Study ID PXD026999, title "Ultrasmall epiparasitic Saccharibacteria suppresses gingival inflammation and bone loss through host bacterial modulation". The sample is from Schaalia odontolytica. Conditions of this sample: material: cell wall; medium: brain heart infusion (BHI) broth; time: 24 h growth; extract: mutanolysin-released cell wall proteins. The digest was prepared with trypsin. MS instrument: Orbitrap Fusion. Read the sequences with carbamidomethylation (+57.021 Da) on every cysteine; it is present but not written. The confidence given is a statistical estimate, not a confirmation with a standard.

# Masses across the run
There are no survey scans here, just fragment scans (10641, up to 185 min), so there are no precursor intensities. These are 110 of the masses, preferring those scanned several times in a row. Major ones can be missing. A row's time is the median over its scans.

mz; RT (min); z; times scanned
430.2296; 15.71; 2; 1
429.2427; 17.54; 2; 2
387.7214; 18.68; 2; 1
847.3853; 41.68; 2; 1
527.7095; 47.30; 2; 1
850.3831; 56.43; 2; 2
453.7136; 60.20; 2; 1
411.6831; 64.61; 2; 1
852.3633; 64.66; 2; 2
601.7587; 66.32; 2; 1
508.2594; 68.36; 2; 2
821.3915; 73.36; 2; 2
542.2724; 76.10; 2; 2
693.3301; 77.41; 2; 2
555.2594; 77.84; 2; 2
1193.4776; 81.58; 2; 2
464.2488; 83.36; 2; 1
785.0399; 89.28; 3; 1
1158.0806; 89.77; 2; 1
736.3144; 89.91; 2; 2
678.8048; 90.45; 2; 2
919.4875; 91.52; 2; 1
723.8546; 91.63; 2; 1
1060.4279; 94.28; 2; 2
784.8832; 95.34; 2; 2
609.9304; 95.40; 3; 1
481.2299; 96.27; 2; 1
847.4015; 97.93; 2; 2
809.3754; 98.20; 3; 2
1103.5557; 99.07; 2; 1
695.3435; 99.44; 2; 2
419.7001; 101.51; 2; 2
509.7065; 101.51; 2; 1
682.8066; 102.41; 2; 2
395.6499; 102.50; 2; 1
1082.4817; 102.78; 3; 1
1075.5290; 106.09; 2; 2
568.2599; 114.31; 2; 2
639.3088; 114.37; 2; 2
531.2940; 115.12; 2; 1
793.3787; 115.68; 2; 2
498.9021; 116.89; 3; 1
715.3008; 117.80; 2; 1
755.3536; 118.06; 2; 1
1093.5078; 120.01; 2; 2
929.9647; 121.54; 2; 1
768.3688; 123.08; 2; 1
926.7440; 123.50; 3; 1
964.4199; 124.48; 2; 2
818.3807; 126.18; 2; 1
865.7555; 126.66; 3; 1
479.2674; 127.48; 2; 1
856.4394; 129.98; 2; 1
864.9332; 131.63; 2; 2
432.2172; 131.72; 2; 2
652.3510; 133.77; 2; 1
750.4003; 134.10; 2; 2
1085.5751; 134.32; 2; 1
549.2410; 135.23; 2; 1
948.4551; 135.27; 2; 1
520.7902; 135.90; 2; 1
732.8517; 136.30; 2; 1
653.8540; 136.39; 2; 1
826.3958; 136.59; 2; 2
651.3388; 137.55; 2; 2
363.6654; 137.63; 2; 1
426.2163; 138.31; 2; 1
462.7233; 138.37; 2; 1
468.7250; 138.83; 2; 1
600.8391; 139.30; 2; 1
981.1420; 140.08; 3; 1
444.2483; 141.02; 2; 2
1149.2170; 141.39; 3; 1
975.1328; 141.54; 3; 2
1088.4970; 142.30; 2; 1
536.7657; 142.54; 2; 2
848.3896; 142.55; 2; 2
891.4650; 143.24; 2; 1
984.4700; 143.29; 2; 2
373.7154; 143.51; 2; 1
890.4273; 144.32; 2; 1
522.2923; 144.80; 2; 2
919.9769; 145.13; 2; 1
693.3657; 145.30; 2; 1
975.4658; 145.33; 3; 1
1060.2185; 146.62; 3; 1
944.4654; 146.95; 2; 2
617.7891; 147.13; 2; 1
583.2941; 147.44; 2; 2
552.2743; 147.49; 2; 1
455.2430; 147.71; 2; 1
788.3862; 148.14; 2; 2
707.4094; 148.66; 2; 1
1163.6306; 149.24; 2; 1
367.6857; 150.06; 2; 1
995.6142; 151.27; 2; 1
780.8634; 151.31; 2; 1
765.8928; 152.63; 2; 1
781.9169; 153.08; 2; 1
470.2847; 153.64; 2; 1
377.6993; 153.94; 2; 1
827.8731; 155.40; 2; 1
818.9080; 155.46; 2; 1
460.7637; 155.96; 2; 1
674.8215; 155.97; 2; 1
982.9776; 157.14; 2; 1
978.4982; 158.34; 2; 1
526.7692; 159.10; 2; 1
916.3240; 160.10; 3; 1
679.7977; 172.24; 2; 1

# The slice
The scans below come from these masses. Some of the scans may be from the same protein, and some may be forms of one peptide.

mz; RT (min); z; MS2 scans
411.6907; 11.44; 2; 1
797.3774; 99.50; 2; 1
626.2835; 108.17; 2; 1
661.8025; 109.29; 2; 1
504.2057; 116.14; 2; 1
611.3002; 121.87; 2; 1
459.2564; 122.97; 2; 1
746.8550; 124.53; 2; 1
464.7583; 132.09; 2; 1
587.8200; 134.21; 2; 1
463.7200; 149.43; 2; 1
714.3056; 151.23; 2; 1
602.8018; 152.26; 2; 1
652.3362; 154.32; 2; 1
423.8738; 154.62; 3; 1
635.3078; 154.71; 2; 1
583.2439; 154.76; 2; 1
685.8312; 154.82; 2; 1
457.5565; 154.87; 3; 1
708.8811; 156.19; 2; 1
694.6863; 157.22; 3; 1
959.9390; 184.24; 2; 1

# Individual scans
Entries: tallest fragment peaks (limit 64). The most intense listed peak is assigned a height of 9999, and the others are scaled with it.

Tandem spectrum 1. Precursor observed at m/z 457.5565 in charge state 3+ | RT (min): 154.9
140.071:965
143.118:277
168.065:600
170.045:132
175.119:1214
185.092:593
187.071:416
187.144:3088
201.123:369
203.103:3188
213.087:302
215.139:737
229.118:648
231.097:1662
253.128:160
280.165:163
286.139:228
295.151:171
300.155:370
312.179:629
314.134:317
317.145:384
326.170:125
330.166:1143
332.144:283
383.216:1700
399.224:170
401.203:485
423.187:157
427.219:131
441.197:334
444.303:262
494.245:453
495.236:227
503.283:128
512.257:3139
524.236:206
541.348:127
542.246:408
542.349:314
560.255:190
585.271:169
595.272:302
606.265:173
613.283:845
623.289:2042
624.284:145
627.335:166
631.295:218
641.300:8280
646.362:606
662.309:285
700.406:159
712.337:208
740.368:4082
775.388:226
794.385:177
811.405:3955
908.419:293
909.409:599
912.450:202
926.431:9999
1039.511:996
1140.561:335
Sequence: TETLDAVEEAHR 99%
Peak labels:
mz,ion
926.43,y(8)
641.30,y(5)
740.37,y(6)
811.41,y(7)
203.10,a(2)
512.26,y(4)
187.14,internal-TL-CO
623.29,y(5)-H2O
383.22,y(3)
231.10,b(2)
175.12,y(1)
330.17,internal-TLD
1039.51,y(9)
613.28,b(6)-H2O
215.14,internal-TL
229.12,internal-LD
312.18,y(2)
909.41,y(8)-NH3
401.20,internal-TLDA
494.25,y(4)-H2O
187.07,internal-DA
542.25,b(5)-H2O
300.16,internal-LDA
201.12,internal-LD-CO
1140.56,y(10)
314.13,b(3)-H2O
213.09,b(2)-H2O
908.42,y(8)-H2O
332.14,b(3)
286.14,internal-DAV
495.24,y(4)-NH3
631.30,b(6)
560.26,b(5)
794.39,y(7)-NH3
295.15,y(2)-NH3
399.22,internal-LDAV
427.22,b(4)-H2O

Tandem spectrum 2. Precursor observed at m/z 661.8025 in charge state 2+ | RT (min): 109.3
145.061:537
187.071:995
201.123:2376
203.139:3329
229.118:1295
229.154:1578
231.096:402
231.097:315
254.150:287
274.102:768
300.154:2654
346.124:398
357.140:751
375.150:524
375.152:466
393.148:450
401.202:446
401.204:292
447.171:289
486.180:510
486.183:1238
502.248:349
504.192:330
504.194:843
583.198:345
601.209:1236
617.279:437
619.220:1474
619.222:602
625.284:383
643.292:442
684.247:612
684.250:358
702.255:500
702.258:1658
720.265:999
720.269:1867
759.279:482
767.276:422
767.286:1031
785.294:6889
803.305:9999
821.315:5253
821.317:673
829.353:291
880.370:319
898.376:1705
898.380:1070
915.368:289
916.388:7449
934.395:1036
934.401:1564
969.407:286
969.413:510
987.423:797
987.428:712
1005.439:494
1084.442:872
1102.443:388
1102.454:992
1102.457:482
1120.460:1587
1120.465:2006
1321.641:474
Sequence: SGETEDTTIADLA 99%
Peak labels:
mz,ion
803.31,b(8)-H2O
916.39,b(9)-H2O
203.14,y(2)
300.15,y(3)-H2O
201.12,internal-DL-CO
1120.47,b(11)
720.27,b(7)
702.26,b(7)-H2O
934.40,b(9)
619.22,b(6)
229.12,internal-DL
486.18,b(5)-H2O
601.21,b(6)-H2O
187.07,internal-GE
1102.45,b(11)-H2O
504.19,b(5)
274.10,b(3)
357.14,b(4)-H2O
987.43,b(10)-H2O
821.32,b(8)
145.06,b(2)
375.15,b(4)
1005.44,b(10)
346.12,internal-TED
231.10,internal-ET
401.20,internal-TIAD
447.17,internal-TEDT

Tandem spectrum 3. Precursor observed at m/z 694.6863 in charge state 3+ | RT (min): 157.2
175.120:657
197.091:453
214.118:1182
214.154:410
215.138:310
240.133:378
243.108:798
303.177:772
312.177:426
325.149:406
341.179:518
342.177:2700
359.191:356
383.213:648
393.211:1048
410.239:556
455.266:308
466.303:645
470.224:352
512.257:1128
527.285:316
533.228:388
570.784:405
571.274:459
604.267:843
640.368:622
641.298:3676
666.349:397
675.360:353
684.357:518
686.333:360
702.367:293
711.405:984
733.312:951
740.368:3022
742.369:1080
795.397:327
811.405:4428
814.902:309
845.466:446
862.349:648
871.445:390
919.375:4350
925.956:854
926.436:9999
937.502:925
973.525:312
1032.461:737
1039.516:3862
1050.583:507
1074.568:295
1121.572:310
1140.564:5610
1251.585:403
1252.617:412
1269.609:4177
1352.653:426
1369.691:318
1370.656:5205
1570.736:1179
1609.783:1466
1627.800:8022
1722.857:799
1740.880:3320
Compared with scan 1, this peptide measures about 711.39 Da heavier. The peaks in common include scan 1's y(3), y(4), y(5), y(6), y(7), y(8), y(9) and y(10).
Sequence: VNQIGSLTETLDAVEEAHR 99%
Peak labels:
mz,ion
926.44,y(8)
1627.80,y(15)
1140.56,y(10)
1370.66,y(12)
811.41,y(7)
1269.61,y(11)
1039.52,y(9)
641.30,y(5)
1740.88,y(16)
740.37,y(6)
342.18,b(3)
1609.78,y(15)-H2O
214.12,b(2)
512.26,y(4)
742.37,y(13)++
925.96,y(17)-H2O++
1722.86,y(16)-H2O
243.11,internal-NQ
175.12,y(1)
383.21,y(3)
197.09,b(2)-NH3
312.18,y(2)
1352.65,y(12)-H2O
325.15,b(3)-NH3
570.78,y(10)++
1251.59,y(11)-H2O
359.19,internal-GSLT
215.14,internal-LT
455.27,b(4)

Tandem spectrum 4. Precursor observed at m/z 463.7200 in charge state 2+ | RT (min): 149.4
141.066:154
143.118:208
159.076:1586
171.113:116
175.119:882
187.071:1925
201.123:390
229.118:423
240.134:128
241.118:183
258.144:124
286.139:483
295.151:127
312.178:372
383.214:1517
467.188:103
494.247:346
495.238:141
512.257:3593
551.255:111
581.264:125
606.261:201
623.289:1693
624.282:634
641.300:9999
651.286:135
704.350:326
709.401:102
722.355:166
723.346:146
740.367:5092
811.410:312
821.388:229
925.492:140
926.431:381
Compared with scan 1, this peptide measures about 444.22 Da lighter. The peaks in common include scan 1's y(1), y(2), y(3), y(4), y(5), y(6) and y(7). Shifted by that mass: that scan's b(6) to 187.07 (b(2) here).
Sequence: DAVEEAHR 99%
Peak labels:
mz,ion
641.30,y(5)
740.37,y(6)
512.26,y(4)
187.07,b(2)
623.29,y(5)-H2O
159.08,a(2)
383.21,y(3)
175.12,y(1)
286.14,b(3)
229.12,internal-VE
201.12,internal-VE-CO
926.43,precursor
312.18,y(2)
494.25,y(4)-H2O
811.41,y(7)
143.12,internal-AV-CO
722.36,y(6)-H2O
723.35,y(6)-NH3
295.15,y(2)-NH3
258.14,a(3)
171.11,internal-AV
467.19,internal-EEAH

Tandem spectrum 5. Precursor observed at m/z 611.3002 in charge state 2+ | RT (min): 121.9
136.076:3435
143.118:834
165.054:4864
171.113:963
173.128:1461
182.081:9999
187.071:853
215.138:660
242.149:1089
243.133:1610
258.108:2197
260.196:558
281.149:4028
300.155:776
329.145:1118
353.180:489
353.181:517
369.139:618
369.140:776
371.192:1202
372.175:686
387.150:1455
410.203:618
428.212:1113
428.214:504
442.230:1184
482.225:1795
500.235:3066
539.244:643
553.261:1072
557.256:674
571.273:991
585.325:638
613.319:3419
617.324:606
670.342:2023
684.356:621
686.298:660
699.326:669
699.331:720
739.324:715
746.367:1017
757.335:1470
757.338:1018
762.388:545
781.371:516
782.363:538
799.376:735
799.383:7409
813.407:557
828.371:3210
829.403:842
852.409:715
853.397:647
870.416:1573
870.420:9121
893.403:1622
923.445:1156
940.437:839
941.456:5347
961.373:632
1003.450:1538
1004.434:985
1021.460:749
Sequence: IEEQLGEAAVY 90%
Peak labels:
mz,ion
182.08,y(1)
870.42,b(8)
799.38,b(7)
941.46,b(9)
281.15,y(2)
136.08,imm(Y)
613.32,b(5)
500.24,b(4)
258.11,internal-EQ
670.34,b(6)
482.23,b(4)-H2O
243.13,b(2)
387.15,internal-EEQ
371.19,internal-EQL
923.45,b(9)-H2O
329.15,internal-GEAA
242.15,internal-QL
171.11,internal-LG
187.07,internal-GE
143.12,internal-LG-CO
300.16,internal-LGE
369.14,internal-EEQ-H2O
852.41,b(8)-H2O
372.18,b(3)
215.14,a(2)
853.40,b(8)-NH3
585.33,a(5)
782.36,b(7)-NH3
353.18,internal-EQL-H2O
781.37,b(7)-H2O
428.21,internal-EQLG

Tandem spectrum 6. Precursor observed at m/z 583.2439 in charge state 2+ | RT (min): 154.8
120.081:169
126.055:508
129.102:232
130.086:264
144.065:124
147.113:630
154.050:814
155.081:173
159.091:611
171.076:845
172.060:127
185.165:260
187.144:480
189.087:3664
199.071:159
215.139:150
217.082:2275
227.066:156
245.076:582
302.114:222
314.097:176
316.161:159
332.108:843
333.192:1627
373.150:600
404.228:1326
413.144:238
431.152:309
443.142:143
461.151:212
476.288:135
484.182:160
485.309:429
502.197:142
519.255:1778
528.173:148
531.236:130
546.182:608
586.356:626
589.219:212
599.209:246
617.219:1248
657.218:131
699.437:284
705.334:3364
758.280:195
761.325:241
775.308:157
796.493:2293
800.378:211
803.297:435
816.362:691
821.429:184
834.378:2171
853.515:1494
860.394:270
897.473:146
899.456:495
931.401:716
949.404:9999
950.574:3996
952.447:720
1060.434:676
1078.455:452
Sequence: SEDEWDAWK 99%
Peak labels:
mz,ion
949.40,y(7)
189.09,a(2)
705.33,y(5)
217.08,b(2)
834.38,y(6)
519.26,y(4)
333.19,y(2)
404.23,y(3)
332.11,b(3)
931.40,y(7)-H2O
816.36,y(6)-H2O
1060.43,y(8)-H2O
147.11,y(1)
159.09,imm(W)
546.18,internal-DEWD
373.15,internal-WDA
245.08,internal-ED
1078.46,y(8)
431.15,internal-DEW
130.09,y(1)-NH3
413.14,internal-DEW-H2O
129.10,y(1)-H2O
302.11,internal-WD
461.15,b(4)
314.10,b(3)-H2O
199.07,b(2)-H2O
316.16,y(2)-NH3
227.07,internal-ED-H2O
443.14,b(4)-H2O

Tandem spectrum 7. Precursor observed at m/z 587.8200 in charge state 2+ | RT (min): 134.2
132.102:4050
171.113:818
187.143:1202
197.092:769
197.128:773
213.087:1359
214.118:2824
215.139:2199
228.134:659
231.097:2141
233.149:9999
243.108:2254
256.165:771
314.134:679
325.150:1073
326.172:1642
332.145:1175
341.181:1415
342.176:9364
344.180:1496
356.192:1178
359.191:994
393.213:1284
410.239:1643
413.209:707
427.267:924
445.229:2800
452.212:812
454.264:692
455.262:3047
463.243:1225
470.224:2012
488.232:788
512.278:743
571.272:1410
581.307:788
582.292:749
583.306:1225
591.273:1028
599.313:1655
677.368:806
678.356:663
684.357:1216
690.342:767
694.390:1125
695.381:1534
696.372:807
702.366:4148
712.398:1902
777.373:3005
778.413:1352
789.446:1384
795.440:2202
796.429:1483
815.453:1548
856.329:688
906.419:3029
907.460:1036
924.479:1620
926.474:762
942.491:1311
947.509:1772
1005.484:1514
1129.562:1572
Compared with scan 3, this peptide measures about 907.41 Da lighter. Recurring here: that scan's b(2), b(3) and b(4). Moved by the same mass: that scan's y(9) to 132.10 (y(1) here), y(10) to 233.15 (y(2) here), y(12) to 463.24 (y(4) here).
Sequence: VNQIGSLTETL 99%
Peak labels:
mz,ion
233.15,y(2)
342.18,b(3)
702.37,y(7)-H2O
132.10,y(1)
455.26,b(4)
214.12,b(2)
445.23,y(4)-H2O
243.11,internal-NQ
795.44,b(8)-H2O
215.14,y(2)-H2O
231.10,internal-TE
712.40,b(7)
599.31,b(6)
924.48,b(9)-H2O
815.45,y(8)-H2O
344.18,y(3)-H2O
213.09,internal-TE-H2O
942.49,b(9)
463.24,y(4)
356.19,internal-NQI
332.15,internal-TET
694.39,b(7)-H2O
325.15,b(3)-NH3
359.19,internal-GSLT
427.27,a(4)
171.11,internal-IG
581.31,b(6)-H2O
197.09,b(2)-NH3
582.29,b(6)-NH3
512.28,b(5)
314.13,internal-TET-H2O

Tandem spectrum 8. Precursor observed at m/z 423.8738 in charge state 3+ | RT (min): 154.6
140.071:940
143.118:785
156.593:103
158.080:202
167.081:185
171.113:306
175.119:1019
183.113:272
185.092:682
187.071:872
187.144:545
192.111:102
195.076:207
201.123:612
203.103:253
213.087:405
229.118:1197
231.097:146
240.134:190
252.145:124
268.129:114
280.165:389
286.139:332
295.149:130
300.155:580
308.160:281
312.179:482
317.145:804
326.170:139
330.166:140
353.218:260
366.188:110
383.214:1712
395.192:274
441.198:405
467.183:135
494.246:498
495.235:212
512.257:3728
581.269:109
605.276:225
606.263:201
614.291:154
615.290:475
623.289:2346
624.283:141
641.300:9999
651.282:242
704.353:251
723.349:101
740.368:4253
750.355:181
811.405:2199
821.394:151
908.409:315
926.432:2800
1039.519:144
Compared with scan 1, the neutral mass is about 101.05 Da lighter. Shared peaks include scan 1's y(2), y(3), y(4), y(5), y(6), y(7), y(8) and y(9). Shifted by that mass: that scan's b(3) to 231.10 (b(2) here).
Sequence: ETLDAVEEAHR 99%
Peak labels:
mz,ion
641.30,y(5)
740.37,y(6)
512.26,y(4)
926.43,y(8)
623.29,y(5)-H2O
811.41,y(7)
383.21,y(3)
229.12,internal-LD
175.12,y(1)
187.07,internal-DA
143.12,internal-AV-CO
201.12,internal-LD-CO
300.16,internal-LDA
494.25,y(4)-H2O
312.18,y(2)
213.09,b(2)-H2O
441.20,b(4)-H2O
286.14,internal-DAV
171.11,internal-AV
203.10,a(2)
495.24,y(4)-NH3
231.10,b(2)
1039.52,y(9)
330.17,internal-TLD
326.17,b(3)-H2O
295.15,y(2)-NH3
366.19,y(3)-NH3
156.59,y(2)++
192.11,y(3)++

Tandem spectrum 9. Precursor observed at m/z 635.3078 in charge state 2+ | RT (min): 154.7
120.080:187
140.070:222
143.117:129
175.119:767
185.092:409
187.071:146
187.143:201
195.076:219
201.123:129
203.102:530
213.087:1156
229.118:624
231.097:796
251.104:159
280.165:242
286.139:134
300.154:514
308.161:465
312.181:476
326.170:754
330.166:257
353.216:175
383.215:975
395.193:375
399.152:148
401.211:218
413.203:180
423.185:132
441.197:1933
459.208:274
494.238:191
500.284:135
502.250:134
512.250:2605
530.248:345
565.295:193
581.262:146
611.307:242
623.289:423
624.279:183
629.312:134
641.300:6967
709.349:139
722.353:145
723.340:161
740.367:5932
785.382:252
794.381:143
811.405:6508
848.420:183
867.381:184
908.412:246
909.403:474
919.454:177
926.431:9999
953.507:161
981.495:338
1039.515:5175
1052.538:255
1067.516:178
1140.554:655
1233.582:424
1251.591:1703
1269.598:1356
The same neutral mass as scan 8, at another charge and at about the same time. Shared peaks include scan 8's y(1), y(2), y(3), y(5), y(6), y(7), y(8) and y(9).
Sequence: ETLDAVEEAHR 99%
Peak labels:
mz,ion
926.43,y(8)
641.30,y(5)
811.41,y(7)
740.37,y(6)
1039.52,y(9)
441.20,b(4)-H2O
1269.60,precursor
213.09,b(2)-H2O
383.22,y(3)
231.10,b(2)
175.12,y(1)
326.17,b(3)-H2O
1140.55,y(10)
229.12,internal-LD
203.10,a(2)
300.15,internal-LDA
312.18,y(2)
909.40,y(8)-NH3
623.29,y(5)-H2O
530.25,b(5)
459.21,b(4)
330.17,internal-TLD
611.31,b(6)-H2O
624.28,y(5)-NH3
723.34,y(6)-NH3
187.07,internal-DA
722.35,y(6)-H2O
794.38,y(7)-NH3
502.25,a(5)
286.14,internal-DAV
629.31,b(6)
201.12,internal-LD-CO

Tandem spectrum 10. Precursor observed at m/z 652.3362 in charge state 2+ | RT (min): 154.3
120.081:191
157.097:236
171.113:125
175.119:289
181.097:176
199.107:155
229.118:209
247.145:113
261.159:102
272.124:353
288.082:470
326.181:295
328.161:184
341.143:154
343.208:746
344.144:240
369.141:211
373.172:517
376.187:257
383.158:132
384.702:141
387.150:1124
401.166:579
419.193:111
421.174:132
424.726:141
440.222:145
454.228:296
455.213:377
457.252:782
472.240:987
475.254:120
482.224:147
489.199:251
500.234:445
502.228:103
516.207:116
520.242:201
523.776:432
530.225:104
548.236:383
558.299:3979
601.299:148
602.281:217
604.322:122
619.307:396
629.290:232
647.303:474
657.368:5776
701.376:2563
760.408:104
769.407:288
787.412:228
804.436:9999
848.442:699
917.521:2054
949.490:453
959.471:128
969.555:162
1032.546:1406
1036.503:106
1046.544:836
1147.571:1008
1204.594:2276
Sequence: VGDDLFVTNPAR 99%
Peak labels:
mz,ion
804.44,y(7)
657.37,y(6)
558.30,y(5)
1204.59,y(11)
917.52,y(8)
1032.55,y(9)
387.15,b(4)
1147.57,y(10)
472.24,a(5)
457.25,y(4)
343.21,y(3)
401.17,internal-GDDL
647.30,b(6)
288.08,internal-GDD
500.23,b(5)
619.31,a(6)
272.12,b(3)
326.18,y(3)-NH3
175.12,y(1)
376.19,internal-DLF
344.14,internal-DDL
157.10,b(2)
629.29,b(6)-H2O
787.41,y(7)-NH3
369.14,b(4)-H2O
229.12,internal-DL
120.08,imm(F)
482.22,b(5)-H2O
440.22,y(4)-NH3
475.25,internal-DLFV
247.15,internal-FV
261.16,internal-LF

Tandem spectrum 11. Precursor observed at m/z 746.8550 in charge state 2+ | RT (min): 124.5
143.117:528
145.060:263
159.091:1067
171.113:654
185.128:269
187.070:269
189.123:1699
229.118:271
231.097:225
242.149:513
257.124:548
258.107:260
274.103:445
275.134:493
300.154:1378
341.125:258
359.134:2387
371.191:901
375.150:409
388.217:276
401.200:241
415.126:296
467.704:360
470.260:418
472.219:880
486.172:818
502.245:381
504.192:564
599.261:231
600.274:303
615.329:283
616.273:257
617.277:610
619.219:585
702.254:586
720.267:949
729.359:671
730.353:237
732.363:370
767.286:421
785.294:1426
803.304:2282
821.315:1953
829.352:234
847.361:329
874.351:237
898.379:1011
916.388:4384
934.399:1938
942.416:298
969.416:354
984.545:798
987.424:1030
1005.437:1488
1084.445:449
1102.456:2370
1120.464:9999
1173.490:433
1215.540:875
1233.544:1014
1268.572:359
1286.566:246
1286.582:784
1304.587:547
Against scan 2, this peptide measures about 170.11 Da heavier. Recurring here: scan 2's b(4), b(5), b(6), b(7), b(8), b(9), b(10) and b(11).
Sequence: SGETEDTTIADLAVA 99%
Peak labels:
mz,ion
1120.46,b(11)
916.39,b(9)-H2O
1102.46,b(11)-H2O
803.30,b(8)-H2O
821.32,b(8)
934.40,b(9)
189.12,y(2)
1005.44,b(10)
300.15,internal-IAD
987.42,b(10)-H2O
1233.54,b(12)
720.27,b(7)
371.19,internal-ADLA
1215.54,b(12)-H2O
1286.58,b(13)-H2O
171.11,y(2)-H2O
702.25,b(7)-H2O
619.22,b(6)
504.19,b(5)
1304.59,b(13)
242.15,y(3)-H2O
274.10,b(3)
470.26,y(5)-H2O
375.15,b(4)
229.12,internal-DL
185.13,internal-IA
187.07,internal-GE
145.06,b(2)
401.20,internal-TIAD
231.10,internal-ET

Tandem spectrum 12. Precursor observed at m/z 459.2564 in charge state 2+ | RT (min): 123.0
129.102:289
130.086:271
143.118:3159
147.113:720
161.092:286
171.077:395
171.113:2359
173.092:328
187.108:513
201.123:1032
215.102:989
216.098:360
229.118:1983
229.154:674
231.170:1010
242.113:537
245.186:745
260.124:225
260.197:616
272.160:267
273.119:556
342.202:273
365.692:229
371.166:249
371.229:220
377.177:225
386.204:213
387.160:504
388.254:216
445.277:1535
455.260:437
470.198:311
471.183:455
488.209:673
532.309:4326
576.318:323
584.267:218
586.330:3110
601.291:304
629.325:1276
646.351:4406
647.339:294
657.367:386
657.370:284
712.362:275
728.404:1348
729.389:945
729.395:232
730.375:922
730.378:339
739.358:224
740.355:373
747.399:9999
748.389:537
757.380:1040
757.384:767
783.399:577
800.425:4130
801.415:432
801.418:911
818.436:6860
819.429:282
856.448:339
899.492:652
Sequence: VATNSGQIK 99%
Peak labels:
mz,ion
747.40,y(7)
818.44,y(8)
646.35,y(6)
532.31,y(5)
800.43,y(8)-H2O
143.12,a(2)
171.11,b(2)
445.28,y(4)
629.33,y(6)-NH3
729.39,y(7)-H2O
730.38,y(7)-NH3
147.11,y(1)
260.20,y(2)
273.12,internal-SGQ
387.16,internal-NSGQ
801.42,y(8)-NH3
216.10,internal-TN
173.09,internal-AT
129.10,y(1)-H2O
130.09,y(1)-NH3
272.16,b(3)
365.69,y(7)-NH3++
371.23,y(3)-NH3
388.25,y(3)
386.20,b(4)

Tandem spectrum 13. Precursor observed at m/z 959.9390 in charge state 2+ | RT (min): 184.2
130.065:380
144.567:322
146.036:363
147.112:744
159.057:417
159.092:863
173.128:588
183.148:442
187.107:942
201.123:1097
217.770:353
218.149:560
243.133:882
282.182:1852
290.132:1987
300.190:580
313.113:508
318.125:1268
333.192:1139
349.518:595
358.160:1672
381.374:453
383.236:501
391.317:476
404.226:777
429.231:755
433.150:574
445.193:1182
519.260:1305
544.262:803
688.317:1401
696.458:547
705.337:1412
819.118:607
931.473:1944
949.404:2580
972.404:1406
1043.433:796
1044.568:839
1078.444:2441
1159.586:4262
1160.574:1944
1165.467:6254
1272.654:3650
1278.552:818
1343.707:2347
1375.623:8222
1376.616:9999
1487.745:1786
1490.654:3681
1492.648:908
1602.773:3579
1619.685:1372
Compared with scan 6, the neutral mass is about 753.39 Da heavier. Shared peaks include that scan's y(1), y(2), y(3), y(4), y(5), y(7) and y(8).
Sequence: VSIEDPLSEDEWDAWK 99%
Peak labels:
mz,ion
1376.62,y(11) isotope
1375.62,y(11)
1165.47,y(9)
1490.65,y(12)
949.40,y(7)
1078.44,y(8)
282.18,b(3)-H2O
358.16,internal-IED
705.34,y(5)
688.32,y(11)++
1619.69,y(13)
519.26,y(4)
445.19,internal-SIED
333.19,y(2)
201.12,internal-SI
187.11,b(2)
243.13,internal-IE
159.09,imm(W)
1278.55,y(10)
544.26,b(5)
404.23,y(3)
429.23,b(4)
147.11,y(1)
173.13,internal-SI-CO
300.19,b(3)

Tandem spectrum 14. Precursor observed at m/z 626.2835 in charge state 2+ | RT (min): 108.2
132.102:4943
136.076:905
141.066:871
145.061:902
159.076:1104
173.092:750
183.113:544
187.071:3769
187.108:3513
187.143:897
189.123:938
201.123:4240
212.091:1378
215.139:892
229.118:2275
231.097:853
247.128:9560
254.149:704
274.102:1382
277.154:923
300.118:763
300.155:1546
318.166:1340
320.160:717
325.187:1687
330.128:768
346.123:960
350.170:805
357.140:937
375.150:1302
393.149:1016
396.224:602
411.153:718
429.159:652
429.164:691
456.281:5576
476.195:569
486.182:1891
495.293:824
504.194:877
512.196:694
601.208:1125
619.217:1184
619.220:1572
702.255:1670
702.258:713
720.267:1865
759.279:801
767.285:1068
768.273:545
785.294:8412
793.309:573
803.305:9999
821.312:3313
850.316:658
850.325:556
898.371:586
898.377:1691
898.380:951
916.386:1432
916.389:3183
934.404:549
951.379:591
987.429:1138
Relative to scan 2, this peptide measures about 71.04 Da lighter. The peaks in common include that scan's b(2), b(3), b(4), b(5), b(6), b(7), b(8) and b(9). Shifted by that mass: scan 2's y(2) to 132.10 (y(1) here).
Sequence: SGETEDTTIADL 99%
Peak labels:
mz,ion
803.31,b(8)-H2O
247.13,y(2)
132.10,y(1)
187.07,internal-GE
821.31,b(8)
916.39,b(9)-H2O
229.12,y(2)-H2O
486.18,b(5)-H2O
720.27,b(7)
619.22,b(6)
300.16,y(3)-H2O
274.10,b(3)
318.17,y(3)
375.15,b(4)
987.43,b(10)-H2O
601.21,b(6)-H2O
159.08,internal-GE-CO
346.12,internal-TED
357.14,b(4)-H2O
145.06,b(2)
187.14,internal-TI-CO
215.14,internal-TI
504.19,b(5)
231.10,internal-ET
702.26,b(7)-H2O
476.20,a(5)
934.40,b(9)

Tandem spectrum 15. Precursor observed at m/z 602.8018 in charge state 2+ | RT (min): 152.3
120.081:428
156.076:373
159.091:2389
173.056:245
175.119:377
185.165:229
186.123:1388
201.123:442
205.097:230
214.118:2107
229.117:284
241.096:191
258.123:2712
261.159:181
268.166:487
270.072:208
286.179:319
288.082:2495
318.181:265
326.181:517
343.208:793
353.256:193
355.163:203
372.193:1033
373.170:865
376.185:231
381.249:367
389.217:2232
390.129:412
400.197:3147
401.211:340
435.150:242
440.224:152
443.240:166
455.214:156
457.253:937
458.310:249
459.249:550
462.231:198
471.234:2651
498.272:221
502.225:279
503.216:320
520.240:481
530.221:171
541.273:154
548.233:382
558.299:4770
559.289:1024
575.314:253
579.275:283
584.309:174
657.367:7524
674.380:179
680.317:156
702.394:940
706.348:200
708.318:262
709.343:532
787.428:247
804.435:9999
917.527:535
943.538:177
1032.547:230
Relative to scan 10, the neutral mass is about 99.07 Da lighter. Shared peaks include scan 10's y(1), y(3), y(4), y(5), y(6), y(7), y(8) and y(9). Moved by the same mass: that scan's b(3) to 173.06 (b(2) here), b(4) to 288.08 (b(3) here), b(6) to 548.23 (b(5) here).
Sequence: GDDLFVTNPAR 99%
Peak labels:
mz,ion
804.44,y(7)
657.37,y(6)
558.30,y(5)
288.08,b(3)
457.25,y(4)
343.21,y(3)
917.53,y(8)
326.18,y(3)-NH3
520.24,a(5)
201.12,internal-VT
120.08,imm(F)
548.23,b(5)
175.12,y(1)
229.12,internal-DL
173.06,b(2)
376.19,internal-DLF
1032.55,y(9)
270.07,b(3)-H2O
462.23,internal-FVTN
261.16,internal-LF
530.22,b(5)-H2O
541.27,y(5)-NH3
440.22,y(4)-NH3

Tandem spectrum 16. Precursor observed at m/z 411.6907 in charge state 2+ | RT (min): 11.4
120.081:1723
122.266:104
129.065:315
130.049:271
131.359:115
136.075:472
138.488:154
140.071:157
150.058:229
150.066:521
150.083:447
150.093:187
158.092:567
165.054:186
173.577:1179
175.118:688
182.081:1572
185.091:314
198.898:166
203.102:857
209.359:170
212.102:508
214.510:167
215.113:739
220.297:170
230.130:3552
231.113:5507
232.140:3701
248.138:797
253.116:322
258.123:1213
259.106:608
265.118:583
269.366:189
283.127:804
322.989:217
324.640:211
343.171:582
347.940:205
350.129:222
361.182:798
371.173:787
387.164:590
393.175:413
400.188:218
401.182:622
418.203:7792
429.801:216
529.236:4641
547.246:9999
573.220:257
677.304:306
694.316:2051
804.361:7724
Sequence: QFEGEGR 99%
Peak labels:
mz,ion
547.25,y(5)
418.20,y(4)
529.24,y(5)-H2O
232.14,y(2)
694.32,y(6)
120.08,imm(F)
258.12,b(2)-H2O
361.18,y(3)
248.14,a(2)
215.11,y(2)-NH3
175.12,y(1)
259.11,b(2)-NH3
387.16,b(3)-H2O
343.17,y(3)-H2O
158.09,y(1)-NH3

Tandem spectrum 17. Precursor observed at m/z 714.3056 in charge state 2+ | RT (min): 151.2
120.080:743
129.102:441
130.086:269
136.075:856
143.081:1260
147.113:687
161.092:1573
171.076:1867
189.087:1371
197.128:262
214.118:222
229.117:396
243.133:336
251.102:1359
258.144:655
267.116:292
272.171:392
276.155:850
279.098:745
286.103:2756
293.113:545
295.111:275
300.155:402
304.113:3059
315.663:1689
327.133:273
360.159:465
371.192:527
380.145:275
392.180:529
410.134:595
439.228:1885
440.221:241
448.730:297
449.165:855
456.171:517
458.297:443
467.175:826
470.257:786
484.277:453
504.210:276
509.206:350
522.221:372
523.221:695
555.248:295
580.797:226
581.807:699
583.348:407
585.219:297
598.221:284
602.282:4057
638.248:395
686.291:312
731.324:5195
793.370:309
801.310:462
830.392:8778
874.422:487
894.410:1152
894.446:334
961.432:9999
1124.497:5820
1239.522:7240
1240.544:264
Sequence: STDYMVEYYEK 99%
Peak labels:
mz,ion
961.43,y(7)
830.39,y(6)
1239.52,y(9)
1124.50,y(8)
731.32,y(5)
602.28,y(4)
304.11,b(3)
286.10,b(3)-H2O
171.08,b(2)-H2O
161.09,a(2)
189.09,b(2)
251.10,internal-DY-CO
136.08,imm(Y)
449.17,b(4)-H2O
276.16,y(2)
467.18,b(4)
279.10,internal-DY
523.22,internal-YMVE
147.11,y(1)
258.14,y(2)-H2O
410.13,internal-DYM
293.11,internal-EY
392.18,internal-VEY
360.16,internal-MVE
129.10,y(1)-H2O
229.12,internal-VE
509.21,internal-DYMV
585.22,internal-EYYE
555.25,internal-VEYY
267.12,internal-YM-CO
598.22,b(5)
295.11,internal-YM
380.15,internal-TDY
327.13,internal-YY
130.09,y(1)-NH3

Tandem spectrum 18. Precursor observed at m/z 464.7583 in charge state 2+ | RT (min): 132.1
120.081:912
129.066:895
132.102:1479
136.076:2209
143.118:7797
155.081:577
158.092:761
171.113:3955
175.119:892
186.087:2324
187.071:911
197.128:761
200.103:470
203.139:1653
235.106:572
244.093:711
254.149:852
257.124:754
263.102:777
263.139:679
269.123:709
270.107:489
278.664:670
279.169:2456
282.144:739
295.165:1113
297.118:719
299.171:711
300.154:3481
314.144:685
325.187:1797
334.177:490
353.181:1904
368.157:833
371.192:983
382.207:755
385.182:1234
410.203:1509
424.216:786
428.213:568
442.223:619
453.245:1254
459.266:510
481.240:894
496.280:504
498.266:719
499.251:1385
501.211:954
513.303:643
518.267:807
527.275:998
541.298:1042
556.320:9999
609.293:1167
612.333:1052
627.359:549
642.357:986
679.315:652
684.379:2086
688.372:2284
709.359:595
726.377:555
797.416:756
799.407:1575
Sequence: GIELGAANAL 99%
Peak labels:
mz,ion
143.12,a(2)
171.11,b(2)
300.15,b(3)
203.14,y(2)
132.10,y(1)
499.25,y(6)-NH3
612.33,b(7)
541.30,b(6)
371.19,y(4)-NH3
797.42,b(9)
257.12,internal-AAN
282.14,b(3)-H2O
299.17,y(3)-H2O
314.14,internal-GAAN
513.30,a(6)
726.38,b(8)
200.10,internal-GAA

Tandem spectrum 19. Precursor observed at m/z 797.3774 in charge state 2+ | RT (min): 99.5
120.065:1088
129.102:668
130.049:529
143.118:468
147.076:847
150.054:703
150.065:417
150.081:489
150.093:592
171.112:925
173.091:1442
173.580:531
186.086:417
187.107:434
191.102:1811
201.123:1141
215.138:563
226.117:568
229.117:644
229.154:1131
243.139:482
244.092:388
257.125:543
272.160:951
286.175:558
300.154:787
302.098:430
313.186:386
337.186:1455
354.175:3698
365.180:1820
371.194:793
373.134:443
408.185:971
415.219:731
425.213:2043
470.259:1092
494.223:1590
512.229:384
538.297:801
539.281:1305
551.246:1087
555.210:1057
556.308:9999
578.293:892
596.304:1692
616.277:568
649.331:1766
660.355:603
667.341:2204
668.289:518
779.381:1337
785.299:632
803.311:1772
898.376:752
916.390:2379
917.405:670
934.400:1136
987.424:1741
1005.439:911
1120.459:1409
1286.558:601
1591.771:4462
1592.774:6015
Relative to scan 11, this peptide measures about 101.04 Da heavier. Shared peaks include that scan's b(9), b(10) and b(11).
Sequence: SGETEDTTIADLAVAT 90%
Peak labels:
mz,ion
916.39,b(9)-H2O
191.10,y(2)
803.31,b(8)-H2O
987.42,b(10)-H2O
173.09,y(2)-H2O
1120.46,b(11)
934.40,b(9)
120.07,y(1)
272.16,y(3)-H2O
1005.44,b(10)
660.36,y(7)
1286.56,b(13)-H2O

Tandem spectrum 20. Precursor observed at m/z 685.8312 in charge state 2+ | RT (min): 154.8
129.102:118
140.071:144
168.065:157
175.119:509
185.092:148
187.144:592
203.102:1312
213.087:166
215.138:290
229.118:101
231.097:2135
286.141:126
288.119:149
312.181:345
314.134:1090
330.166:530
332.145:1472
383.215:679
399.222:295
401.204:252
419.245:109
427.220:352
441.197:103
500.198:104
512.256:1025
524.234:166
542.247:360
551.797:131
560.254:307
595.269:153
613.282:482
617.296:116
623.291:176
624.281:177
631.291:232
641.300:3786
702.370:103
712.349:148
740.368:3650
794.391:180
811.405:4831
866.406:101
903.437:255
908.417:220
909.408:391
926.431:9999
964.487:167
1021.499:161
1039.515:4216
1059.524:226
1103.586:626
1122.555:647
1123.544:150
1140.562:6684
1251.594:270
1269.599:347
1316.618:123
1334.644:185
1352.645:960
The same neutral mass as scan 1, at another charge and at about the same time. Shared peaks include that scan's y(3), y(4), y(5), y(6), y(7), y(8), y(9) and y(10).
Sequence: TETLDAVEEAHR 99%
Peak labels:
mz,ion
926.43,y(8)
1140.56,y(10)
811.41,y(7)
1039.52,y(9)
641.30,y(5)
740.37,y(6)
231.10,b(2)
332.15,b(3)
203.10,a(2)
314.13,b(3)-H2O
512.26,y(4)
383.22,y(3)
1122.56,y(10)-H2O
187.14,internal-TL-CO
330.17,internal-TLD
175.12,y(1)
613.28,b(6)-H2O
909.41,y(8)-NH3
542.25,b(5)-H2O
427.22,b(4)-H2O
1269.60,y(11)
312.18,y(2)
560.25,b(5)
399.22,internal-LDAV
215.14,internal-TL
1251.59,y(11)-H2O
401.20,internal-TLDA
631.29,b(6)
908.42,y(8)-H2O
623.29,y(5)-H2O
213.09,b(2)-H2O
1021.50,y(9)-H2O
1123.54,y(10)-NH3
712.35,b(7)-H2O
286.14,internal-DAV
229.12,internal-LD

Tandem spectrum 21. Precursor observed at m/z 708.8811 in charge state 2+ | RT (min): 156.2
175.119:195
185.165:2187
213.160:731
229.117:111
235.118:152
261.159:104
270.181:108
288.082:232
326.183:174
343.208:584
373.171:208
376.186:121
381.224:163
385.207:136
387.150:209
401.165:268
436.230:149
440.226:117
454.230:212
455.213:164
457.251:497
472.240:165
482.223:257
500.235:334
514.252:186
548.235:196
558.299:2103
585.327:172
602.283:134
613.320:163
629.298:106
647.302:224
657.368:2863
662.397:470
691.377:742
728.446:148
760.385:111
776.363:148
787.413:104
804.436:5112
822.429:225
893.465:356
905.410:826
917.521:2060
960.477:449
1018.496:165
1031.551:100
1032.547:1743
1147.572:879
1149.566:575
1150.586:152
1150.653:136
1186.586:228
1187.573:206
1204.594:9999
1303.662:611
Compared with scan 10, this peptide measures about 113.09 Da heavier. Recurring here: scan 10's y(4), y(5), y(6), y(7), y(8), y(9), y(10) and y(11). Shifted by that mass: that scan's b(2) to 270.18 (b(3) here), b(3) to 385.21 (b(4) here), b(4) to 500.24 (b(5) here), b(5) to 613.32 (b(6) here), b(6) to 760.39 (b(7) here).
Sequence: LVGDDLFVTNPAR 99%
Peak labels:
mz,ion
1204.59,y(11)
804.44,y(7)
657.37,y(6)
185.17,a(2)
558.30,y(5)
917.52,y(8)
1032.55,y(9)
1147.57,y(10)
213.16,b(2)
1303.66,y(12)
343.21,y(3)
457.25,y(4)
500.24,b(5)
401.17,internal-GDDL
482.22,b(5)-H2O
288.08,internal-GDD
1186.59,y(11)-H2O
387.15,internal-VGDD
1187.57,y(11)-NH3
175.12,y(1)
326.18,y(3)-NH3
585.33,a(6)
472.24,a(5)
613.32,b(6)
385.21,b(4)
376.19,internal-DLF
440.23,y(4)-NH3
760.39,b(7)
229.12,internal-DL
270.18,b(3)
787.41,y(7)-NH3
261.16,internal-LF

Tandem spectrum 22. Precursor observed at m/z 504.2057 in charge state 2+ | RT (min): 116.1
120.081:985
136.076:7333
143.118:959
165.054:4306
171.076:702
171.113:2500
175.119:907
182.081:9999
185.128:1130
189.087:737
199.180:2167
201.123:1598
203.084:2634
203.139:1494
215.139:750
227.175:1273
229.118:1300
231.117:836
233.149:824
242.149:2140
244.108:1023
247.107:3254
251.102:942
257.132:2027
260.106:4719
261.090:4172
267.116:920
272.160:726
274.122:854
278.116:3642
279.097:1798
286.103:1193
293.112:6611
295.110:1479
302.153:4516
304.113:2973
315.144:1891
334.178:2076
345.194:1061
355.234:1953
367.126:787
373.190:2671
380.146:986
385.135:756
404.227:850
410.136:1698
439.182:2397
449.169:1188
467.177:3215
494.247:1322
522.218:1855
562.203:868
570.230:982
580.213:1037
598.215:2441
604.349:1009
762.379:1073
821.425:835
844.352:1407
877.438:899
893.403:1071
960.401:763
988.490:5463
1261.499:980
Against scan 17, the neutral mass is about 420.20 Da lighter. Shared peaks include that scan's b(2), b(3), b(4) and b(5). Shifted by that mass: that scan's y(4) to 182.08 (y(1) here).
Sequence: STDYMVEY 98%
Peak labels:
mz,ion
182.08,y(1)
136.08,imm(Y)
293.11,y(2)-H2O
467.18,b(4)
304.11,b(3)
598.22,b(5)
439.18,a(4)
410.14,internal-DYM
286.10,b(3)-H2O
449.17,b(4)-H2O
380.15,internal-TDY
189.09,b(2)
171.08,b(2)-H2O

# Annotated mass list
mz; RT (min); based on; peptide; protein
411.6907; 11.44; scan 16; QFEGEGR; eno
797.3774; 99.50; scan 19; SGETEDTTIADLAVAT; eno
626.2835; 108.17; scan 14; SGETEDTTIADL; eno
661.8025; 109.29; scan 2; SGETEDTTIADLA; eno
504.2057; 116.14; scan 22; STDYMVEY; eno
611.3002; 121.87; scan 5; IEEQLGEAAVY; eno
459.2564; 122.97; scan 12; VATNSGQIK; eno
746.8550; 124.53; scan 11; SGETEDTTIADLAVA; eno
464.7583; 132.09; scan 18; GIELGAANAL; eno
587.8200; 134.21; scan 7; VNQIGSLTETL; eno
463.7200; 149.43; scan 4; DAVEEAHR; eno
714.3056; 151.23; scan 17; STDYMVEYYEK; eno
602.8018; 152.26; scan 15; GDDLFVTNPAR; eno
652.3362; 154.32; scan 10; VGDDLFVTNPAR; eno
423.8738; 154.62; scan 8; ETLDAVEEAHR; eno
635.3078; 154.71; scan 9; ETLDAVEEAHR; eno
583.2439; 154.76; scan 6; SEDEWDAWK; eno
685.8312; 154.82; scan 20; TETLDAVEEAHR; eno
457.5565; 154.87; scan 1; TETLDAVEEAHR; eno
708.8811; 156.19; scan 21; LVGDDLFVTNPAR; eno
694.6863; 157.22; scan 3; VNQIGSLTETLDAVEEAHR; eno
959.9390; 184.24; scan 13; VSIEDPLSEDEWDAWK; eno

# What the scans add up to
- Scans 1, 2, 3, 4, 5, 6, 7, 8, 9, 10, 11, 12, 13, 14, 15, 16, 17, 18, 19, 20, 21 and 22: 20 peptides of Enolase (eno, A0A2I1HYN2). These scans cover residues 276-293, 301-316, 328-340, 344-353, 357-375, 386-407 and 426-436 of its 446 residues.